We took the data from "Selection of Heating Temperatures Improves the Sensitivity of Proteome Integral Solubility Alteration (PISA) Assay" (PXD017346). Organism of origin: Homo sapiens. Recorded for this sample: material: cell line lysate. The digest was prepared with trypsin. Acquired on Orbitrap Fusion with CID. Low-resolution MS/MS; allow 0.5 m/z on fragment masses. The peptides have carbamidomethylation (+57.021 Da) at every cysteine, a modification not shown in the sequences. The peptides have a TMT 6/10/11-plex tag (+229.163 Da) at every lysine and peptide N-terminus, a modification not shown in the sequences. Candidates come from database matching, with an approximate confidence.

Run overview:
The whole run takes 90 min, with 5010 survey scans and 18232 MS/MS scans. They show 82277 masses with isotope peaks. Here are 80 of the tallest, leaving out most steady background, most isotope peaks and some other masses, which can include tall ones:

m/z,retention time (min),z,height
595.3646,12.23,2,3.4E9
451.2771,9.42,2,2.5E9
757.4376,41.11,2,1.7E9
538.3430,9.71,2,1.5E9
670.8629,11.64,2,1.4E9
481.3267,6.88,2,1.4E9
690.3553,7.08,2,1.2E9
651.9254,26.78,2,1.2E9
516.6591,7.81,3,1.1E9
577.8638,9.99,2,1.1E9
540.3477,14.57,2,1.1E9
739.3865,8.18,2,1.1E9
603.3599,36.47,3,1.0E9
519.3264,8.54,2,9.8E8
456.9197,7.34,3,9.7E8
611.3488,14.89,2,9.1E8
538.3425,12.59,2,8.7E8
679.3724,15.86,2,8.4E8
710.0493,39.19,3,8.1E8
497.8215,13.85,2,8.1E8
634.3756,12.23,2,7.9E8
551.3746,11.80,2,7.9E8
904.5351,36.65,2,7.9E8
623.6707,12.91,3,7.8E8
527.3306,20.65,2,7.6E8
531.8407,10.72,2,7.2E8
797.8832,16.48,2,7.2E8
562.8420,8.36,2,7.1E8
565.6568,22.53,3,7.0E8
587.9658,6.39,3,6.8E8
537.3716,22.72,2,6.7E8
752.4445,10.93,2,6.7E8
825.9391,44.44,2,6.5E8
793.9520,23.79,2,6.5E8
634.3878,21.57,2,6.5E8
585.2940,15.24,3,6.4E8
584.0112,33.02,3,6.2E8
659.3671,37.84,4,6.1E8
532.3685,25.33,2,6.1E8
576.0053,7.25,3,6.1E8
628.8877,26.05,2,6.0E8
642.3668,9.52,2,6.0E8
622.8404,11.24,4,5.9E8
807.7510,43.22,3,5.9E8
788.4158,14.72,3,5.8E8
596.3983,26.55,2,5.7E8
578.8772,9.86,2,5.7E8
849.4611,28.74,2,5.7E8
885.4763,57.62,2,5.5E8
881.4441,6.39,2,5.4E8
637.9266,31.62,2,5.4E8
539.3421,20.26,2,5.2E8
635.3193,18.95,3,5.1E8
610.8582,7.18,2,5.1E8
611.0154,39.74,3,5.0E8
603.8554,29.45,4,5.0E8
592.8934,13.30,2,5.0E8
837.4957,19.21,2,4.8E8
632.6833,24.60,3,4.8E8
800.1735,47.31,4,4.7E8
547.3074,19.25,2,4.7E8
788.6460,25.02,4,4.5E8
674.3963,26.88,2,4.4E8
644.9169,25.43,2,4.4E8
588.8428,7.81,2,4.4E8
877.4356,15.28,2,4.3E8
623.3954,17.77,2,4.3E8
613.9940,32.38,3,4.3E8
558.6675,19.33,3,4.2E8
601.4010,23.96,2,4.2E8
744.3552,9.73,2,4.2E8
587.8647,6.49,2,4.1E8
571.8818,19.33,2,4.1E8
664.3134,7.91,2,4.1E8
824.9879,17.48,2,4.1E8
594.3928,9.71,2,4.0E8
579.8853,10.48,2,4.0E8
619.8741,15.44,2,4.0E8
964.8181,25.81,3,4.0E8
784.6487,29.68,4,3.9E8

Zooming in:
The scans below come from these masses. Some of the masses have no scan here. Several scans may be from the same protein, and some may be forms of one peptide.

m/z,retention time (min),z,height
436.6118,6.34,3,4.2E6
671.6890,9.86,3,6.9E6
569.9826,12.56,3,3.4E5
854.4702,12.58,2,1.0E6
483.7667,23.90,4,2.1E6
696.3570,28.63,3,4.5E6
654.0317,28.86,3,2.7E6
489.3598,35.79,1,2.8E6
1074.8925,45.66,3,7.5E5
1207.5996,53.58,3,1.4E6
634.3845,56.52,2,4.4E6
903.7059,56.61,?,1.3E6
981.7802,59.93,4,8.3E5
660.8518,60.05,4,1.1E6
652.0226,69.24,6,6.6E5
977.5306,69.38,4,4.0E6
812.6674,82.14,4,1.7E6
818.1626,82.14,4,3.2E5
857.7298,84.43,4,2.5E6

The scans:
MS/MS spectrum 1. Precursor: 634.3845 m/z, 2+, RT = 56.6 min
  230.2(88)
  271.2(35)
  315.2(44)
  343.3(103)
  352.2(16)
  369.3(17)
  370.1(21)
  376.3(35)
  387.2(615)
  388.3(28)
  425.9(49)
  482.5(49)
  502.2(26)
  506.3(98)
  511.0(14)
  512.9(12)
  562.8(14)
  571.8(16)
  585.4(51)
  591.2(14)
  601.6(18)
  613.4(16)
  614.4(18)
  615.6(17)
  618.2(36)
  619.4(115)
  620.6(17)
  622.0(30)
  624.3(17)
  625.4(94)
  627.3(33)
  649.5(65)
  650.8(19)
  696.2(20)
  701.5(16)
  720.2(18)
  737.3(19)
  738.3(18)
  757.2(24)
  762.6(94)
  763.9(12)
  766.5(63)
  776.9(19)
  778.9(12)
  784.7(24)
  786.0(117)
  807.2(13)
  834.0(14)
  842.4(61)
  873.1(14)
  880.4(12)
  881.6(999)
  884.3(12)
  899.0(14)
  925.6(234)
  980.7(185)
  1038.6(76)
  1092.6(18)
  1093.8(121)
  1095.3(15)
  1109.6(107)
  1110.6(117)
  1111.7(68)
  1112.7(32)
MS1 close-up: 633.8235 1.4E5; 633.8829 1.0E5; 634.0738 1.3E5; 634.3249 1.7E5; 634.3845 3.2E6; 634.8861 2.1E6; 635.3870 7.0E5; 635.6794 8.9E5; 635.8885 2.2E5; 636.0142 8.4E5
Call: LYLFDVLR 0.99
Source protein: Asparagine synthetase [glutamine-hydrolyzing] (ASNS, P08243)
Ions assigned:
387.2 → y3 +VLR
502.2 → y4 +D
649.5 → y5 +F
762.6 → y6 +L
925.6 → y7 +Y
343.3 → b1 +L
506.3 → b2 +Y
619.4 → b3 +L
766.5 → b4 +F
881.6 → b5 +D
980.7 → b6 +V
1093.8 → b7 +L
271.2 → y2-NH3
315.2 → a1
625.4 → precursor-H2O++
388.3 → y3 iso1

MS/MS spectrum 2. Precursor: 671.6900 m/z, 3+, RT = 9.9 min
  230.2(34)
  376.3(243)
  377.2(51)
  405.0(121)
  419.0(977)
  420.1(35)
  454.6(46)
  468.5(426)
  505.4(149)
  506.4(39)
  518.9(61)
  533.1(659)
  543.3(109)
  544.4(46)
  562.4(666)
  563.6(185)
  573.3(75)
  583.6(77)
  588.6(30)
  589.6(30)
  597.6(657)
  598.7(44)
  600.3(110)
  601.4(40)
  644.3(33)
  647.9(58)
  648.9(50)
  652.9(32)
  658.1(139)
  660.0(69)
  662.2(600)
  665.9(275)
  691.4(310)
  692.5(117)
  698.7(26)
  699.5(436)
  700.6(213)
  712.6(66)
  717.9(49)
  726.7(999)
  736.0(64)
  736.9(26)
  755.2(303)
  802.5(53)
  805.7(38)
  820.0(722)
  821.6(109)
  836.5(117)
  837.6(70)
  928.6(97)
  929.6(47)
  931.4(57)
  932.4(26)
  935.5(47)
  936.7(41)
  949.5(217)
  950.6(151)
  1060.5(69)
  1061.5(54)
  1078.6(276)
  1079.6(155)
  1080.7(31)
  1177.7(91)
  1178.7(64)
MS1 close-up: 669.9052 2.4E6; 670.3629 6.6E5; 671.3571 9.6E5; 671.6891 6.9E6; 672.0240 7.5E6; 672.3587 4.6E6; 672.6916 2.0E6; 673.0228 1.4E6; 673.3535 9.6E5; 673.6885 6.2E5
Call: ALEGVHVEEEEGEK 0.99
Source protein: Nuclear autoantigenic sperm protein (NASP, P49321)
Ions assigned:
376.3 → y1 +K
505.4 → y2 +E
562.4 → y3 +G
691.4 → y4 +E
949.5 → y6 +EE
1078.6 → y7 +E
1177.7 → y8 +V
658.1 → y9++ +H
736.0 → y11++ +GV
543.3 → b3 +ALE
600.3 → b4 +G
699.5 → b5 +V
836.5 → b6 +H
419.0 → b6++
935.5 → b7 +V
468.5 → b7++
533.1 → b8++ +E
597.6 → b9++ +E
662.2 → b10++ +E
726.7 → b11++ +E
755.2 → b12++ +G
802.5 → y5-H2O
931.4 → y6-H2O
1060.5 → y7-H2O
652.9 → b10-H2O++
665.9 → precursor-H2O+++
377.2 → y1 iso1
506.4 → y2 iso1
563.6 → y3 iso1
601.4 → b4 iso1
692.5 → y4 iso1
700.6 → b5 iso1
837.6 → b6 iso1
950.6 → y6 iso1
1079.6 → y7 iso1
1178.7 → y8 iso1

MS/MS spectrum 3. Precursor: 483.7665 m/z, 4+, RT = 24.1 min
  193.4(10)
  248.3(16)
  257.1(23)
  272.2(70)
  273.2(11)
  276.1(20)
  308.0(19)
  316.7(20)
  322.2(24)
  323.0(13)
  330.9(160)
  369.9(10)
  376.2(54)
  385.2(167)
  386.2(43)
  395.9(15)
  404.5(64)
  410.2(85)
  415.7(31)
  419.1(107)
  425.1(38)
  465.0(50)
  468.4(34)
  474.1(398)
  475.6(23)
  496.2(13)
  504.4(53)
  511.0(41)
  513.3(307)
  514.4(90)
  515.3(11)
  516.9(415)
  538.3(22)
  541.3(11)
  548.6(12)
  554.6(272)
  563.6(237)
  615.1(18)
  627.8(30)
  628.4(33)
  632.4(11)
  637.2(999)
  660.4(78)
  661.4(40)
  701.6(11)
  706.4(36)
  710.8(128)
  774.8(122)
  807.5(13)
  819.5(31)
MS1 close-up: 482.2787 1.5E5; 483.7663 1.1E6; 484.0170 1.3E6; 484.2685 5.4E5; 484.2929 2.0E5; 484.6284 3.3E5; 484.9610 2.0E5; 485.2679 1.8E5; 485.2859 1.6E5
Call: RHPGFEATFFQLPR 0.99
Source protein: Suppressor of tumorigenicity 14 protein (ST14, Q9Y5Y6)
Ions assigned:
272.2 → y2 +PR
385.2 → y3 +L
513.3 → y4 +Q
257.1 → y4++
330.9 → y5++ +F
563.6 → b8++
637.2 → b9++ +F
710.8 → b10++ +F
474.1 → b10+++
774.8 → b11++ +Q
514.4 → y4 iso1

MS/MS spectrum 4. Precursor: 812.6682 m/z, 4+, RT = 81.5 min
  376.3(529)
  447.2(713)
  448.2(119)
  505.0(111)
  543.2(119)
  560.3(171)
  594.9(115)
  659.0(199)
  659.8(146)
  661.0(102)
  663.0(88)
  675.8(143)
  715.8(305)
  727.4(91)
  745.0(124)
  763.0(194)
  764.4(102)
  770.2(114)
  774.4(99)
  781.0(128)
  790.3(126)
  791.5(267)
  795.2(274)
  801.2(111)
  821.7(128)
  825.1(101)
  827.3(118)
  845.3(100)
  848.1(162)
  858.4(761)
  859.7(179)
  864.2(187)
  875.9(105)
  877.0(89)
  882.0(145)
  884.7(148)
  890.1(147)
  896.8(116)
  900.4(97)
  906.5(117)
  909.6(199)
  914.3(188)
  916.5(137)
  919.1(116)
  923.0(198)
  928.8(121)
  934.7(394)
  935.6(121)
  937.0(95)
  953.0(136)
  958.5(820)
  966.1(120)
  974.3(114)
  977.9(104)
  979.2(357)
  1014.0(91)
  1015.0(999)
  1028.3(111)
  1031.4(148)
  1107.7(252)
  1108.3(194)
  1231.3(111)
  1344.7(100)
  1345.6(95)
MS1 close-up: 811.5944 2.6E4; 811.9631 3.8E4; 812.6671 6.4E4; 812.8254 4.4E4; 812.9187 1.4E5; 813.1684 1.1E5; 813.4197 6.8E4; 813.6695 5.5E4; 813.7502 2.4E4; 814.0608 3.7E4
Call: SLQENEEEEIGNLELAWDMLDLAK 0.90
Source protein: Nuclear autoantigenic sperm protein (NASP, P49321)
Ions assigned:
376.3 → y1 +K
447.2 → y2 +A
560.3 → y3 +L
909.6 → y14++
966.1 → y15++ +I
715.8 → b10++
858.4 → b13++ +GNL
979.2 → b15++ +EL
1015.0 → b16++ +A
1107.7 → b17++ +W
1344.7 → b21++
448.2 → y2 iso1

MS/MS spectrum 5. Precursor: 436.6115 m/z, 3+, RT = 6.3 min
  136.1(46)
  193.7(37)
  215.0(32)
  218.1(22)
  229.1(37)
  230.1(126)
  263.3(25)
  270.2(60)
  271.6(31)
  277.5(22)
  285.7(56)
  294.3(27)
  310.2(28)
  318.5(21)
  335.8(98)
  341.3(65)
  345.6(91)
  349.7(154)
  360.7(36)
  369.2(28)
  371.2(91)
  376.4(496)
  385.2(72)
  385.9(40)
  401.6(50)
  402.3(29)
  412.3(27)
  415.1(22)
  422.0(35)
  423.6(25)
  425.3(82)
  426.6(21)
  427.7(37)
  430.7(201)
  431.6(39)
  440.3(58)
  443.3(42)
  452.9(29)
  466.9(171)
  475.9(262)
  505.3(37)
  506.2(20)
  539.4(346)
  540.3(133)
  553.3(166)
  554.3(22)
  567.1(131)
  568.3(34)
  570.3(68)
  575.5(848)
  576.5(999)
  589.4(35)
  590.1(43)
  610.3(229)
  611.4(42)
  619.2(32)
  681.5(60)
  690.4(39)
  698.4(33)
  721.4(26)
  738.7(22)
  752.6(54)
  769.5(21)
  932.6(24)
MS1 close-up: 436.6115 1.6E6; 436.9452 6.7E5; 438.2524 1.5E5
Call: RALQAYK 0.99
Source protein: Serine hydroxymethyltransferase, cytosolic (SHMT1, P34896)
Ions assigned:
376.4 → y1 +K
539.4 → y2 +Y
610.3 → y3 +A
570.3 → b3 +RAL
698.4 → b4 +Q
349.7 → b4++
769.5 → b5 +A
385.2 → b5++
932.6 → b6 +Y
466.9 → b6++
440.3 → b2-NH3
553.3 → b3-NH3
430.7 → precursor-H2O+++
136.1 → imm. Y
540.3 → y2 iso1
554.3 → b3-NH3 iso1
611.4 → y3 iso1

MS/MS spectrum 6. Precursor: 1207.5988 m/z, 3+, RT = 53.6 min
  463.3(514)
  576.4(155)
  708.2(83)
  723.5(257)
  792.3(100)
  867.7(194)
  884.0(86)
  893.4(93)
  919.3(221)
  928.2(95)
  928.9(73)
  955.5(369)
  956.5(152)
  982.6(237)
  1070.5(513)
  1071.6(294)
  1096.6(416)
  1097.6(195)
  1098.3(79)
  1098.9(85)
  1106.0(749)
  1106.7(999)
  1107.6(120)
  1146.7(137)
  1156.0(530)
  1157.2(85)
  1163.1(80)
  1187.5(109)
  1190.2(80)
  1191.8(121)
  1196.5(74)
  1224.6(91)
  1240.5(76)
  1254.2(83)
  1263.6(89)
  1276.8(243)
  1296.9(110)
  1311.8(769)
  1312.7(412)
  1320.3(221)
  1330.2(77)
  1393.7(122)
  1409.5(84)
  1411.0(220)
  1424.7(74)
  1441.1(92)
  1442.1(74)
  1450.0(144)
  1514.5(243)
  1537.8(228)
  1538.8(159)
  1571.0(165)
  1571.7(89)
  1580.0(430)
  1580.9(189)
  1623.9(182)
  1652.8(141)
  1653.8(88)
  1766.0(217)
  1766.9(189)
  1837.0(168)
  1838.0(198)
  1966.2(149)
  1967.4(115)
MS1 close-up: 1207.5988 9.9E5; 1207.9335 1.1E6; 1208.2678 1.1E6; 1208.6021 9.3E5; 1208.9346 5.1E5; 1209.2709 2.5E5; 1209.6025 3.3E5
Call: TLGYQYDPEQLDLAENMVSQNDGSFISK 0.99
Source protein: Nectin-1 (NECTIN1, Q15223)
Ions assigned:
463.3 → y2 +SK
576.4 → y3 +I
723.5 → y4 +F
867.7 → y6 +GS
982.6 → y7 +D
1096.6 → y8 +N
1224.6 → y9 +Q
1311.8 → y10 +S
1411.0 → y11 +V
893.4 → y14++ +ENM
928.9 → y15++ +A
1098.9 → y18++ +LDL
1163.1 → y19++ +Q
955.5 → b6
1070.5 → b7 +D
1296.9 → b9 +PE
1424.7 → b10 +Q
1537.8 → b11 +L
1652.8 → b12 +D
1766.0 → b13 +L
1837.0 → b14 +A
919.3 → b14++
1966.2 → b15 +E
1106.0 → b17++ +NM
1156.0 → b18++ +V
1263.6 → b20++ +SQ
1320.3 → b21++ +N
1450.0 → b24++ +DGS
1580.0 → b26++ +FI
1146.7 → b18-H2O++
1190.2 → b19-H2O++
1254.2 → b20-H2O++
1514.5 → b25-H2O++
1571.0 → b26-H2O++
956.5 → b6 iso1
1071.6 → b7 iso1
1097.6 → y8 iso1
1312.7 → y10 iso1
1538.8 → b11 iso1
1653.8 → b12 iso1
1766.9 → b13 iso1
1838.0 → b14 iso1
1967.4 → b15 iso1

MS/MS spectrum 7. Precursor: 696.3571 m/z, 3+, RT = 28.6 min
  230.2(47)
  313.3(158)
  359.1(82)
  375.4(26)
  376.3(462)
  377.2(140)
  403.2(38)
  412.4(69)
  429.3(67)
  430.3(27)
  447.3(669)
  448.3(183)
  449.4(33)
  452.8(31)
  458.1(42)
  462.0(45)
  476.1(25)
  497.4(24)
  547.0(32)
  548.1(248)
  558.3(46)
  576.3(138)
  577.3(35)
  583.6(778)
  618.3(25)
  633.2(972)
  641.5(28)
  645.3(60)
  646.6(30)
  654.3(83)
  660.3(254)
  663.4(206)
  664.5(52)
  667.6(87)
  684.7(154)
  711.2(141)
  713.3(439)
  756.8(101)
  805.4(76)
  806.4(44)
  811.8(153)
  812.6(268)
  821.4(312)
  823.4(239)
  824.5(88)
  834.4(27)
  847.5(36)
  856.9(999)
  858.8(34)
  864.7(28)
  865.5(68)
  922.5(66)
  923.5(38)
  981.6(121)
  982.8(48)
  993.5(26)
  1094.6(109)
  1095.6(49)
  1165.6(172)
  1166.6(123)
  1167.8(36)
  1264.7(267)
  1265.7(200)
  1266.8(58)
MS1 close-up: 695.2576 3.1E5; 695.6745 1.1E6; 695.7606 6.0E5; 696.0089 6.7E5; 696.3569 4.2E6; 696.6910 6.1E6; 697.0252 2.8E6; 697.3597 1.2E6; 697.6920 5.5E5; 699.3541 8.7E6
Call: AMTEDGFLAVCSEAK 0.99
Source protein: Asparagine synthetase [glutamine-hydrolyzing] (ASNS, P08243)
Ions assigned:
376.3 → y1 +K
447.3 → y2 +A
576.3 → y3 +E
663.4 → y4 +S
823.4 → y5 +C
412.4 → y5++
922.5 → y6 +V
993.5 → y7 +A
497.4 → y7++
834.4 → b6
1094.6 → b8 +FL
548.1 → b8++
1165.6 → b9 +A
583.6 → b9++
1264.7 → b10 +V
633.2 → b10++
756.8 → b12++ +CS
821.4 → b13++ +E
856.9 → b14++ +A
429.3 → y2-H2O
805.4 → y5-H2O
618.3 → y9-H2O++
847.5 → b14-H2O++
713.3 → y11++ or b11++
377.2 → y1 iso1
448.3 → y2 iso1
577.3 → y3 iso1
664.5 → y4 iso1
824.5 → y5 iso1
923.5 → y6 iso1
1095.6 → b8 iso1
1166.6 → b9 iso1
1265.7 → b10 iso1

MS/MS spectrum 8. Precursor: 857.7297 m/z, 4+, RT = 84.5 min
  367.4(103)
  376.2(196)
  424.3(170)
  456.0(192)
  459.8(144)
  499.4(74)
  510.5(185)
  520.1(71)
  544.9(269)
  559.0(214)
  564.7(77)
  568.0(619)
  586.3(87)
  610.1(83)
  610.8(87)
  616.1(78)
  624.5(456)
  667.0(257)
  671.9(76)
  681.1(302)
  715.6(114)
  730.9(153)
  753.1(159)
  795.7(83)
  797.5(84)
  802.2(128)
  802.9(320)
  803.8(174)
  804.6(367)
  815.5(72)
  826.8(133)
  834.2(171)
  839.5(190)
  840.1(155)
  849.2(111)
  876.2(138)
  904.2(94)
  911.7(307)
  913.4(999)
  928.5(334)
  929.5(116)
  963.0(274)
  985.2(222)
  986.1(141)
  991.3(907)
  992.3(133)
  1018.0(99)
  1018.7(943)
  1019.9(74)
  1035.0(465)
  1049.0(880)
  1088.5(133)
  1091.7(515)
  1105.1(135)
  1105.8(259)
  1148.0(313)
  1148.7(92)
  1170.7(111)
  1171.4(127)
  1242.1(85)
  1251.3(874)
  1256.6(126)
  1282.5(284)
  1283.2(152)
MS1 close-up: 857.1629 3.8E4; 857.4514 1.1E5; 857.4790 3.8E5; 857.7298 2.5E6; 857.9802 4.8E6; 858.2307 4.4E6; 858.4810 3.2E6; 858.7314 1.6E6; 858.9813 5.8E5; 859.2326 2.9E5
Call: GGIEQTICMLDGVFAFVLLDTANKK 0.99
Source protein: Asparagine synthetase [glutamine-hydrolyzing] (ASNS, P08243)
Ions assigned:
376.2 → y1 +K
367.4 → y2++ +K
424.3 → y3++ +N
459.8 → y4++ +A
510.5 → y5++ +T
568.0 → y6++ +D
624.5 → y7++ +L
681.1 → y8++ +L
839.5 → y11++ +AFV
913.4 → y12++ +F
963.0 → y13++ +V
991.3 → y14++ +G
1049.0 → y15++ +D
1105.1 → y16++ +L
1170.7 → y17++ +M
586.3 → b4
815.5 → b6 +QT
928.5 → b7 +I
1088.5 → b8 +C
753.1 → b12++
876.2 → b14++ +VF
911.7 → b15++ +A
985.2 → b16++ +F
1035.0 → b17++ +V
1148.0 → b19++ +LL
904.2 → y12-H2O++
797.5 → b6-H2O
929.5 → b7 iso1

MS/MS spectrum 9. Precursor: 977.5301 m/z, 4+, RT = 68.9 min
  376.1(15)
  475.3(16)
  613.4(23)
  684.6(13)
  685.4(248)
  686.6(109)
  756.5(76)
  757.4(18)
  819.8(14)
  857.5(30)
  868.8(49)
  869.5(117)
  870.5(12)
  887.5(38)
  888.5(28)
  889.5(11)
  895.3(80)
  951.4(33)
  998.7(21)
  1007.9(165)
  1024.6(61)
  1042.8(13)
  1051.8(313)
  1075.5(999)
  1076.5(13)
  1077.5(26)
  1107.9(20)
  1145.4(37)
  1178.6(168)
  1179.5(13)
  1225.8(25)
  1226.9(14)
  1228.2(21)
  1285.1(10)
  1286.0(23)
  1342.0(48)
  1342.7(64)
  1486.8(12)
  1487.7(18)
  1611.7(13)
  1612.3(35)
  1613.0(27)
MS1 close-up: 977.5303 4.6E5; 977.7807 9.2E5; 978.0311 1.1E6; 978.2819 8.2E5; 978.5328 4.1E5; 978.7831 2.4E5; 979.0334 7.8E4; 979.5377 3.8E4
Call: QGPPHINHDDPSLVPNVPYFDLPAGLMAPLVK 0.90
Source protein: Calcium homeostasis endoplasmic reticulum protein (CHERP, Q8IWX8)
Ions assigned:
475.3 → y2 +VK
685.4 → y4 +PL
756.5 → y5 +A
887.5 → y6 +M
1225.8 → y10
868.8 → b14++
1007.9 → b26+++
686.6 → y4 iso1
757.4 → y5 iso1
888.5 → y6 iso1
1226.9 → y10 iso1

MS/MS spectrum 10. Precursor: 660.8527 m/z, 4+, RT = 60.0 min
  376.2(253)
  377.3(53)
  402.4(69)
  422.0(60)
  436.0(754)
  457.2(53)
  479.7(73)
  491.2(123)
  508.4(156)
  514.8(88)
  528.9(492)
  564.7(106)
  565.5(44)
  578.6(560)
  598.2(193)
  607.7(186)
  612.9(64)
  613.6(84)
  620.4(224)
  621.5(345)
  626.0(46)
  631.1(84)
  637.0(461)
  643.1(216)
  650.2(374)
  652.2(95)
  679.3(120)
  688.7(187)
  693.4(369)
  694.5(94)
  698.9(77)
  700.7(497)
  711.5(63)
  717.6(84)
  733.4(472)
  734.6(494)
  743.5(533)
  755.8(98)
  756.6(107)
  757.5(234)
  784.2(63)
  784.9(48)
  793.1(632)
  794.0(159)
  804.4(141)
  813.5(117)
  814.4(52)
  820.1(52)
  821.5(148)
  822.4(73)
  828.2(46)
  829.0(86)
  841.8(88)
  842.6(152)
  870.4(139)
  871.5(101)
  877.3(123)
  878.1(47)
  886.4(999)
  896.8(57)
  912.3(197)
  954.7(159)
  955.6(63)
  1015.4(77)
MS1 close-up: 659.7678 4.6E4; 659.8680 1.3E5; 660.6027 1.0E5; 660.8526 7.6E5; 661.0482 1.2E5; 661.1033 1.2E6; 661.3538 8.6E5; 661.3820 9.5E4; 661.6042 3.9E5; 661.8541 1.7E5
Call: LNYIHWVEDLIGHQDSDK 0.99
Source protein: RNA N(6)-adenosine-methyltransferase METTL16 (METTL16, Q86W50)
Ions assigned:
376.2 → y1 +K
491.2 → y2 +D
693.4 → y4 +DS
821.5 → y5 +Q
1015.4 → y7 +GH
508.4 → y7++
621.5 → y9++ +LI
679.3 → y10++ +D
743.5 → y11++ +E
793.1 → y12++ +V
886.4 → y13++ +W
954.7 → y14++ +H
637.0 → y14+++
457.2 → b2 +LN
620.4 → b3 +Y
733.4 → b4 +I
870.4 → b5 +H
436.0 → b5++
643.1 → b8++ +WVE
700.7 → b9++ +D
813.5 → b11++ +LI
841.8 → b12++ +G
650.2 → b14+++ +HQ
688.7 → b15+++ +D
717.6 → b16+++ +S
528.9 → b6++ or y12+++
578.6 → b7++ or y3
804.4 → y5-NH3 or b11-H2O++
377.3 → y1 iso1
694.5 → y4 iso1
822.4 → y5 iso1

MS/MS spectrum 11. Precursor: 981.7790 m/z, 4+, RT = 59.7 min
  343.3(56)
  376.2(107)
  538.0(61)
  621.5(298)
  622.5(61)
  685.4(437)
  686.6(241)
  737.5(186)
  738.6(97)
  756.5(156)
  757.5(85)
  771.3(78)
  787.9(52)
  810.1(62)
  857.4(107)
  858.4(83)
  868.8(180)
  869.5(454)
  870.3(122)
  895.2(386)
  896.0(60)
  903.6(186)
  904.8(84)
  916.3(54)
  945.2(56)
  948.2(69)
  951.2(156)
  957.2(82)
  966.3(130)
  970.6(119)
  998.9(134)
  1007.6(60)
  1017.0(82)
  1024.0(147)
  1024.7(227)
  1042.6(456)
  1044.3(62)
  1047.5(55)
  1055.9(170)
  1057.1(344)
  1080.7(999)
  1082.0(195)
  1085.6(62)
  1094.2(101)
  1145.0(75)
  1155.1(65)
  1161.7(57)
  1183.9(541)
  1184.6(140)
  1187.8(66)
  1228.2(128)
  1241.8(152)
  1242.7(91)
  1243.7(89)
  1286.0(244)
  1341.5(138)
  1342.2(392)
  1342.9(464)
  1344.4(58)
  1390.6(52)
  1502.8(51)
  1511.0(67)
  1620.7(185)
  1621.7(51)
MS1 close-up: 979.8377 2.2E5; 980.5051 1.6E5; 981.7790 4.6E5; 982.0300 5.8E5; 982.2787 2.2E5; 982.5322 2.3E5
Call: QGPPHIN[Deamidated]HDDPSLVPNVPYFDLPAGLM[Oxidation]APLVK 0.50 or QGPPHINHDDPSLVPNVPYFDLPAGLM[Oxidation]APLVK with an M+1 precursor 0.20 or Q[Deamidated]GPPHINHDDPSLVPNVPYFDLPAGLM[Oxidation]APLVK 0.15
Source protein: Calcium homeostasis endoplasmic reticulum protein (CHERP, Q8IWX8)
Ions assigned for the leading candidate:
376.2 → y1 +K
685.4 → y4 +PLV
343.3 → y4++
756.5 → y5 +A
903.6 → y6 +M[Oxidation]
1241.8 → y10
621.5 → y10++
1094.2 → y18++
1341.5 → b10
869.5 → b14++
1024.7 → b17++ +PNV
1228.2 → b20++ +PYF
1286.0 → b21++ +D
857.4 → b21+++
1342.2 → b22++ +L
895.2 → b22+++
1390.6 → b23++ +P
951.2 → b24+++ +A
1057.1 → b27+++ +GLM[Oxidation]
1080.7 → b28+++ +A
1183.9 → b31+++ or y31-H2O+++
1620.7 → b13-H2O or b28++
757.5 → y5 iso1
1242.7 → y10 iso1

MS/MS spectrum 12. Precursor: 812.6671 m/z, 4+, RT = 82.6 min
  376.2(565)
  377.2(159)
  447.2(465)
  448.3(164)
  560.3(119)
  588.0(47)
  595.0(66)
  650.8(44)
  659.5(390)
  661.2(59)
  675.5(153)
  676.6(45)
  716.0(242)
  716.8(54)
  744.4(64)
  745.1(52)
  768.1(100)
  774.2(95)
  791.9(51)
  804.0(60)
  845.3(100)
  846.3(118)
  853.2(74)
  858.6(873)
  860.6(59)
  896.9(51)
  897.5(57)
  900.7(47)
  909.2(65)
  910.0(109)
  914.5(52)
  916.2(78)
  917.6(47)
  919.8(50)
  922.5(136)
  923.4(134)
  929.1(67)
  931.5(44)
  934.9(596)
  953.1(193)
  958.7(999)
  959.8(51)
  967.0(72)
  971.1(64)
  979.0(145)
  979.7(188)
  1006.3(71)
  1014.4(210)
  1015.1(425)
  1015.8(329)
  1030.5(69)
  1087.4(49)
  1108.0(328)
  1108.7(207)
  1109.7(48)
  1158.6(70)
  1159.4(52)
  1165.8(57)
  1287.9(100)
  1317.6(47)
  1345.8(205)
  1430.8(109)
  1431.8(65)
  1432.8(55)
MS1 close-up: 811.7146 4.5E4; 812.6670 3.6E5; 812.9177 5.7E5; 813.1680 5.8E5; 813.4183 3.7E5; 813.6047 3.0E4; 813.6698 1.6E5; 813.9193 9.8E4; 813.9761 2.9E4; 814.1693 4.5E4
Same precursor as scan 4. The peaks in common include that scan's b10++, b15++, b17++, y1, y2 and y3.
Call: SLQENEEEEIGNLELAWDMLDLAK 0.90
Source protein: Nuclear autoantigenic sperm protein (NASP, P49321)
Ions assigned:
376.2 → y1 +K
447.2 → y2 +A
560.3 → y3 +L
675.5 → y4 +D
1030.5 → y16++
1345.8 → y21++
1317.6 → b9
1430.8 → b10 +I
716.0 → b10++
922.5 → b14++
979.0 → b15++ +L
1014.4 → b16++ +A
1108.0 → b17++ +W
377.2 → y1 iso1
448.3 → y2 iso1
676.6 → y4 iso1
1431.8 → b10 iso1

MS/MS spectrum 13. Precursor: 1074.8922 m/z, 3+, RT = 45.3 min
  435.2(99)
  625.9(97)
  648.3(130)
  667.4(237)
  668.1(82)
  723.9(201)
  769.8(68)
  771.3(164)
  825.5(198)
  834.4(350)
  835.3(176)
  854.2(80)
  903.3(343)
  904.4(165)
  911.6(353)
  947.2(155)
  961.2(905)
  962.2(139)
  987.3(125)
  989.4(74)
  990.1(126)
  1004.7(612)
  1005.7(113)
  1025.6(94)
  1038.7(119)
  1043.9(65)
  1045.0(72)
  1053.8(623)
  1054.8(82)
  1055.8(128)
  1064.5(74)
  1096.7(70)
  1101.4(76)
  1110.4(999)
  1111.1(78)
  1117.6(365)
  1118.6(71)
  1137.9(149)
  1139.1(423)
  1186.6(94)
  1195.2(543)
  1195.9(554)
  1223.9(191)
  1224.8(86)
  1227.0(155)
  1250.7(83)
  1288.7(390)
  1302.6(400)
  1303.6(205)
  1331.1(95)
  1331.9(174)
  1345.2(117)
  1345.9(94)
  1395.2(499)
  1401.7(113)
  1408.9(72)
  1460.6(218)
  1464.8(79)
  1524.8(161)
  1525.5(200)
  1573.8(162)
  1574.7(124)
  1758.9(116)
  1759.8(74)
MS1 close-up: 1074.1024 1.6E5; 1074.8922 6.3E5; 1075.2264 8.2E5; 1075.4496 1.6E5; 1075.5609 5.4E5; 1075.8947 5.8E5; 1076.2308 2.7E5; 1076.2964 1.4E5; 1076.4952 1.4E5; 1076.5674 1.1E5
Call: SHSTEPGLVLTLGQGDVGQLGLGENVMER 0.99
Source protein: Regulator of chromosome condensation (RCC1, P18754)
Ions assigned:
435.2 → y3 +MER
648.3 → y5 +NV
834.4 → y7 +GE
1117.6 → y10 +LGL
1302.6 → y12 +GQ
1401.7 → y13 +V
1573.8 → y15 +GD
1758.9 → y17 +GQ
1043.9 → y20++ +LTL
1227.0 → y24++
771.3 → b5
1250.7 → b10
625.9 → b10++
1464.8 → b12 +TL
825.5 → b14++ +GQ
854.2 → b15++ +G
911.6 → b16++ +D
961.2 → b17++ +V
989.4 → b18++ +G
1053.8 → b19++ +Q
1110.4 → b20++ +L
1139.1 → b21++ +G
1195.2 → b22++ +L
1223.9 → b23++ +G
1288.7 → b24++ +E
1345.2 → b25++ +N
1460.6 → b27++ +VM
1524.8 → b28++ +E
1101.4 → b20-H2O++
987.3 → y19++ or y9-NH3
1186.6 → b22-NH3++ or b22-H2O++
835.3 → y7 iso1
1118.6 → y10 iso1
1303.6 → y12 iso1
1574.7 → y15 iso1
1759.8 → y17 iso1

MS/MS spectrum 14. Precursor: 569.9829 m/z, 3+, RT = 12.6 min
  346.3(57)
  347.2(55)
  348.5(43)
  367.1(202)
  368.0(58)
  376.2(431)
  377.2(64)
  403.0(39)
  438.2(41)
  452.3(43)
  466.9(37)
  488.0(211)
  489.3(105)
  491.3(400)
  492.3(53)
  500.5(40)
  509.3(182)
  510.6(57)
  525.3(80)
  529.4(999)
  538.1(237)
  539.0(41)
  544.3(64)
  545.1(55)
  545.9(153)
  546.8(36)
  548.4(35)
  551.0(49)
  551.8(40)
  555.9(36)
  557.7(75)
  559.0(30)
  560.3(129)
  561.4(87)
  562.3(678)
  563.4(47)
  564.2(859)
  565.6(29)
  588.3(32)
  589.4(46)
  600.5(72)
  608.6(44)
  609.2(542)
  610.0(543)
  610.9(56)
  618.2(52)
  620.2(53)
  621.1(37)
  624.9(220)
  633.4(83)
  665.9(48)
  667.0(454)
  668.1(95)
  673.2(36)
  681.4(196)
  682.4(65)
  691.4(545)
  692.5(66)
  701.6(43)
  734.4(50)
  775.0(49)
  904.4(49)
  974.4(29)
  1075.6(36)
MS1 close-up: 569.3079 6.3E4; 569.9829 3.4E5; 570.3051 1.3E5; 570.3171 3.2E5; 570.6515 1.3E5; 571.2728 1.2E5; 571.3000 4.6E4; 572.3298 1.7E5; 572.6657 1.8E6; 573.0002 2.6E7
Call: NYLAPDATAADK 0.99
Source protein: AF4/FMR2 family member 4 (AFF4, Q9UHB7)
Ions assigned:
376.2 → y1 +K
491.3 → y2 +D
562.3 → y3 +A
633.4 → y4 +A
734.4 → y5 +T
509.3 → y8++ +PDA
691.4 → b4
974.4 → b7 +PDA
488.0 → b7++
1075.6 → b8 +T
538.1 → b8++
609.2 → b10++ +AA
667.0 → b11++ +D
544.3 → y3-H2O
489.3 → b2-H2O
529.4 → b8-H2O++
564.2 → precursor-H2O+++
377.2 → y1 iso1
492.3 → y2 iso1
563.4 → y3 iso1
692.5 → b4 iso1

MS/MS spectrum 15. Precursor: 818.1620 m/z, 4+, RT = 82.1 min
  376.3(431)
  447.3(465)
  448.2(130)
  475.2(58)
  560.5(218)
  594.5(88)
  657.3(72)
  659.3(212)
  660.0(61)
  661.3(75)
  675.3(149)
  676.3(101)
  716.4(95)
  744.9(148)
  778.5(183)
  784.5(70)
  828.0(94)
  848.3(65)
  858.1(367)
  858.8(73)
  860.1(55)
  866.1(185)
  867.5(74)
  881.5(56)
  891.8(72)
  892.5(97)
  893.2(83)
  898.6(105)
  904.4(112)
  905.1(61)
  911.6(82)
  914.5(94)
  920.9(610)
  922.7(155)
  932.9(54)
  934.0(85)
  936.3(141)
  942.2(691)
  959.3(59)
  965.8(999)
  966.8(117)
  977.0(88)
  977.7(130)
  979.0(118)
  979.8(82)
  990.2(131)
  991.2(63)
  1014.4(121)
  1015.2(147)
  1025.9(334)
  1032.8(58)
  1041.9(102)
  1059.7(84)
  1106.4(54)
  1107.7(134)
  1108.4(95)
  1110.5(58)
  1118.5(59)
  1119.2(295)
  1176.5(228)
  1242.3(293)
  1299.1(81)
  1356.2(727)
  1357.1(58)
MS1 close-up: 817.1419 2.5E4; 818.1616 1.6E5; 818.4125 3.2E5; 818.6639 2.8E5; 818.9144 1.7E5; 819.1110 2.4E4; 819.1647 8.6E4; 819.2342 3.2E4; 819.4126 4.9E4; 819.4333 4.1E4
Relative to scan 4, this peptide measures about 21.98 Da heavier. Shared peaks include that scan's b13++, b15++, b17++, y1, y2 and y3. Shifted by that mass, divided by the ion's charge: that scan's y14++ to 920.9, y15++ to 977.0.
Call: SLQENEEEEIGNLELAWDMLDLAK with a sodium ion in place of a proton (+21.982 Da) (unlocalised) 0.90
Source protein: Nuclear autoantigenic sperm protein (NASP, P49321)
Ions assigned:
376.3 → y1 +K
447.3 → y2 +A
560.5 → y3 +L
675.3 → y4 +D
778.5 → y11++
891.8 → y13++ +NL
920.9 → y14++ +G
977.0 → y15++ +I
1041.9 → y16++ +E
1106.4 → y17++ +E
858.1 → b13++
922.7 → b14++ +E
979.0 → b15++ +L
1014.4 → b16++ +A
1107.7 → b17++ +W
1176.5 → b18++ +D[Cation:Na]
911.6 → y14-H2O++
784.5 → b5-NH3
659.3 → a4 or b9++
448.2 → y2 iso1

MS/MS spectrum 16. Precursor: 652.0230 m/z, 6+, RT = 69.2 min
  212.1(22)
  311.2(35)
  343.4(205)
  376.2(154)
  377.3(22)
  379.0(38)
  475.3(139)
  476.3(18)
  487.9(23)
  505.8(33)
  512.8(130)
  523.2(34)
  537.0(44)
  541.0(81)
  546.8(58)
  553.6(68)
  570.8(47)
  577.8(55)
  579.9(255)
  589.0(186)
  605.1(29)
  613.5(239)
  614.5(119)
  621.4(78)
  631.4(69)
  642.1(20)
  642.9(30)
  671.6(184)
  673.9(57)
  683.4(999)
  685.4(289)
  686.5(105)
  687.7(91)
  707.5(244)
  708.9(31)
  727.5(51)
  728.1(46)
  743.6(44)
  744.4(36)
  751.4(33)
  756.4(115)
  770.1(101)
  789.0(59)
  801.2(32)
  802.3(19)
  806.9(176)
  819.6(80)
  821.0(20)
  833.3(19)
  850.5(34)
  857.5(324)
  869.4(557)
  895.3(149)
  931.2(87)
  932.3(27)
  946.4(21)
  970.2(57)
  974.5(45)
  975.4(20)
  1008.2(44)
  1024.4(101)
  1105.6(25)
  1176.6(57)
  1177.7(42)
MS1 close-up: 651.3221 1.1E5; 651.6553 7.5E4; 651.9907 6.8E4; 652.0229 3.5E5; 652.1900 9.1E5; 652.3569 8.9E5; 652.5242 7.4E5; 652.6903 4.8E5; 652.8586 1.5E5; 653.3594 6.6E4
The same neutral mass as scan 9, at another charge and at about the same time. Recurring here: that scan's y2, y4 and y5.
Call: QGPPHINHDDPSLVPNVPYFDLPAGLMAPLVK 0.90
Source protein: Calcium homeostasis endoplasmic reticulum protein (CHERP, Q8IWX8)
Ions assigned:
376.2 → y1 +K
475.3 → y2 +V
685.4 → y4 +PL
343.4 → y4++
756.4 → y5 +A
727.5 → y12++
931.2 → y15++ +PYF
819.6 → b13++
974.5 → b16++ +VPN
1024.4 → b17++ +V
683.4 → b17+++
770.1 → b19+++ +PY
857.5 → b21+++ +FD
613.5 → b9++ or y10++
869.4 → b14++ or y6-H2O
377.3 → y1 iso1
476.3 → y2 iso1
686.5 → y4 iso1

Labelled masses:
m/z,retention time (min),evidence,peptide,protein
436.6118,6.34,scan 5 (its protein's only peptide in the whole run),RALQAYK,SHMT1 (rests on one peptide)
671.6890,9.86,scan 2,ALEGVHVEEEEGEK,NASP
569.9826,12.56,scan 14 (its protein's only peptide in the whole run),NYLAPDATAADK,AFF4 (rests on one peptide)
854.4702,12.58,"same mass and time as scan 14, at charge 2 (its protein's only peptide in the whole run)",NYLAPDATAADK,AFF4 (rests on one peptide)
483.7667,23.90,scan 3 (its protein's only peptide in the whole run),RHPGFEATFFQLPR,ST14 (rests on one peptide)
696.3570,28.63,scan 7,AMTEDGFLAVCSEAK,ASNS
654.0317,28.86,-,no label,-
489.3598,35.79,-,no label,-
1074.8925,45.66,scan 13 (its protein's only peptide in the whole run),SHSTEPGLVLTLGQGDVGQLGLGENVMER,RCC1 (rests on one peptide)
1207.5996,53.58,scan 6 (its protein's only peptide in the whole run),TLGYQYDPEQLDLAENMVSQNDGSFISK,NECTIN1 (rests on one peptide)
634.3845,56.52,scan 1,LYLFDVLR,ASNS
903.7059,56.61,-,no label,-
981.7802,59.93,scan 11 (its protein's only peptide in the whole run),QGPPHIN[Deamidated]HDDPSLVPNVPYFDLPAGLM[Oxidation]APLVK (modification uncertain),CHERP (rests on one peptide)
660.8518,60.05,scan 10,LNYIHWVEDLIGHQDSDK,METTL16
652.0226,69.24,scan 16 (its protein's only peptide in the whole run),QGPPHINHDDPSLVPNVPYFDLPAGLMAPLVK,CHERP (rests on one peptide)
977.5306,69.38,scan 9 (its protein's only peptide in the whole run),QGPPHINHDDPSLVPNVPYFDLPAGLMAPLVK,CHERP (rests on one peptide)
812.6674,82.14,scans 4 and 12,SLQENEEEEIGNLELAWDMLDLAK,NASP
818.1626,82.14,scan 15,SLQENEEEEIGNLELAWDMLDLAK + a sodium ion in place of a proton (+21.982 Da) (site open),NASP
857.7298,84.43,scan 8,GGIEQTICMLDGVFAFVLLDTANKK,ASNS

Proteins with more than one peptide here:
- Scans 1, 7 and 8: 3 peptides of Asparagine synthetase [glutamine-hydrolyzing] (ASNS, P08243). These scans cover residues 108-132, 148-162 and 397-404 of its 561 residues.
- Scans 2, 4, 12 and 15: 2 peptides of Nuclear autoantigenic sperm protein (NASP, P49321). These scans cover residues 109-122 and 503-526 of its 788 residues.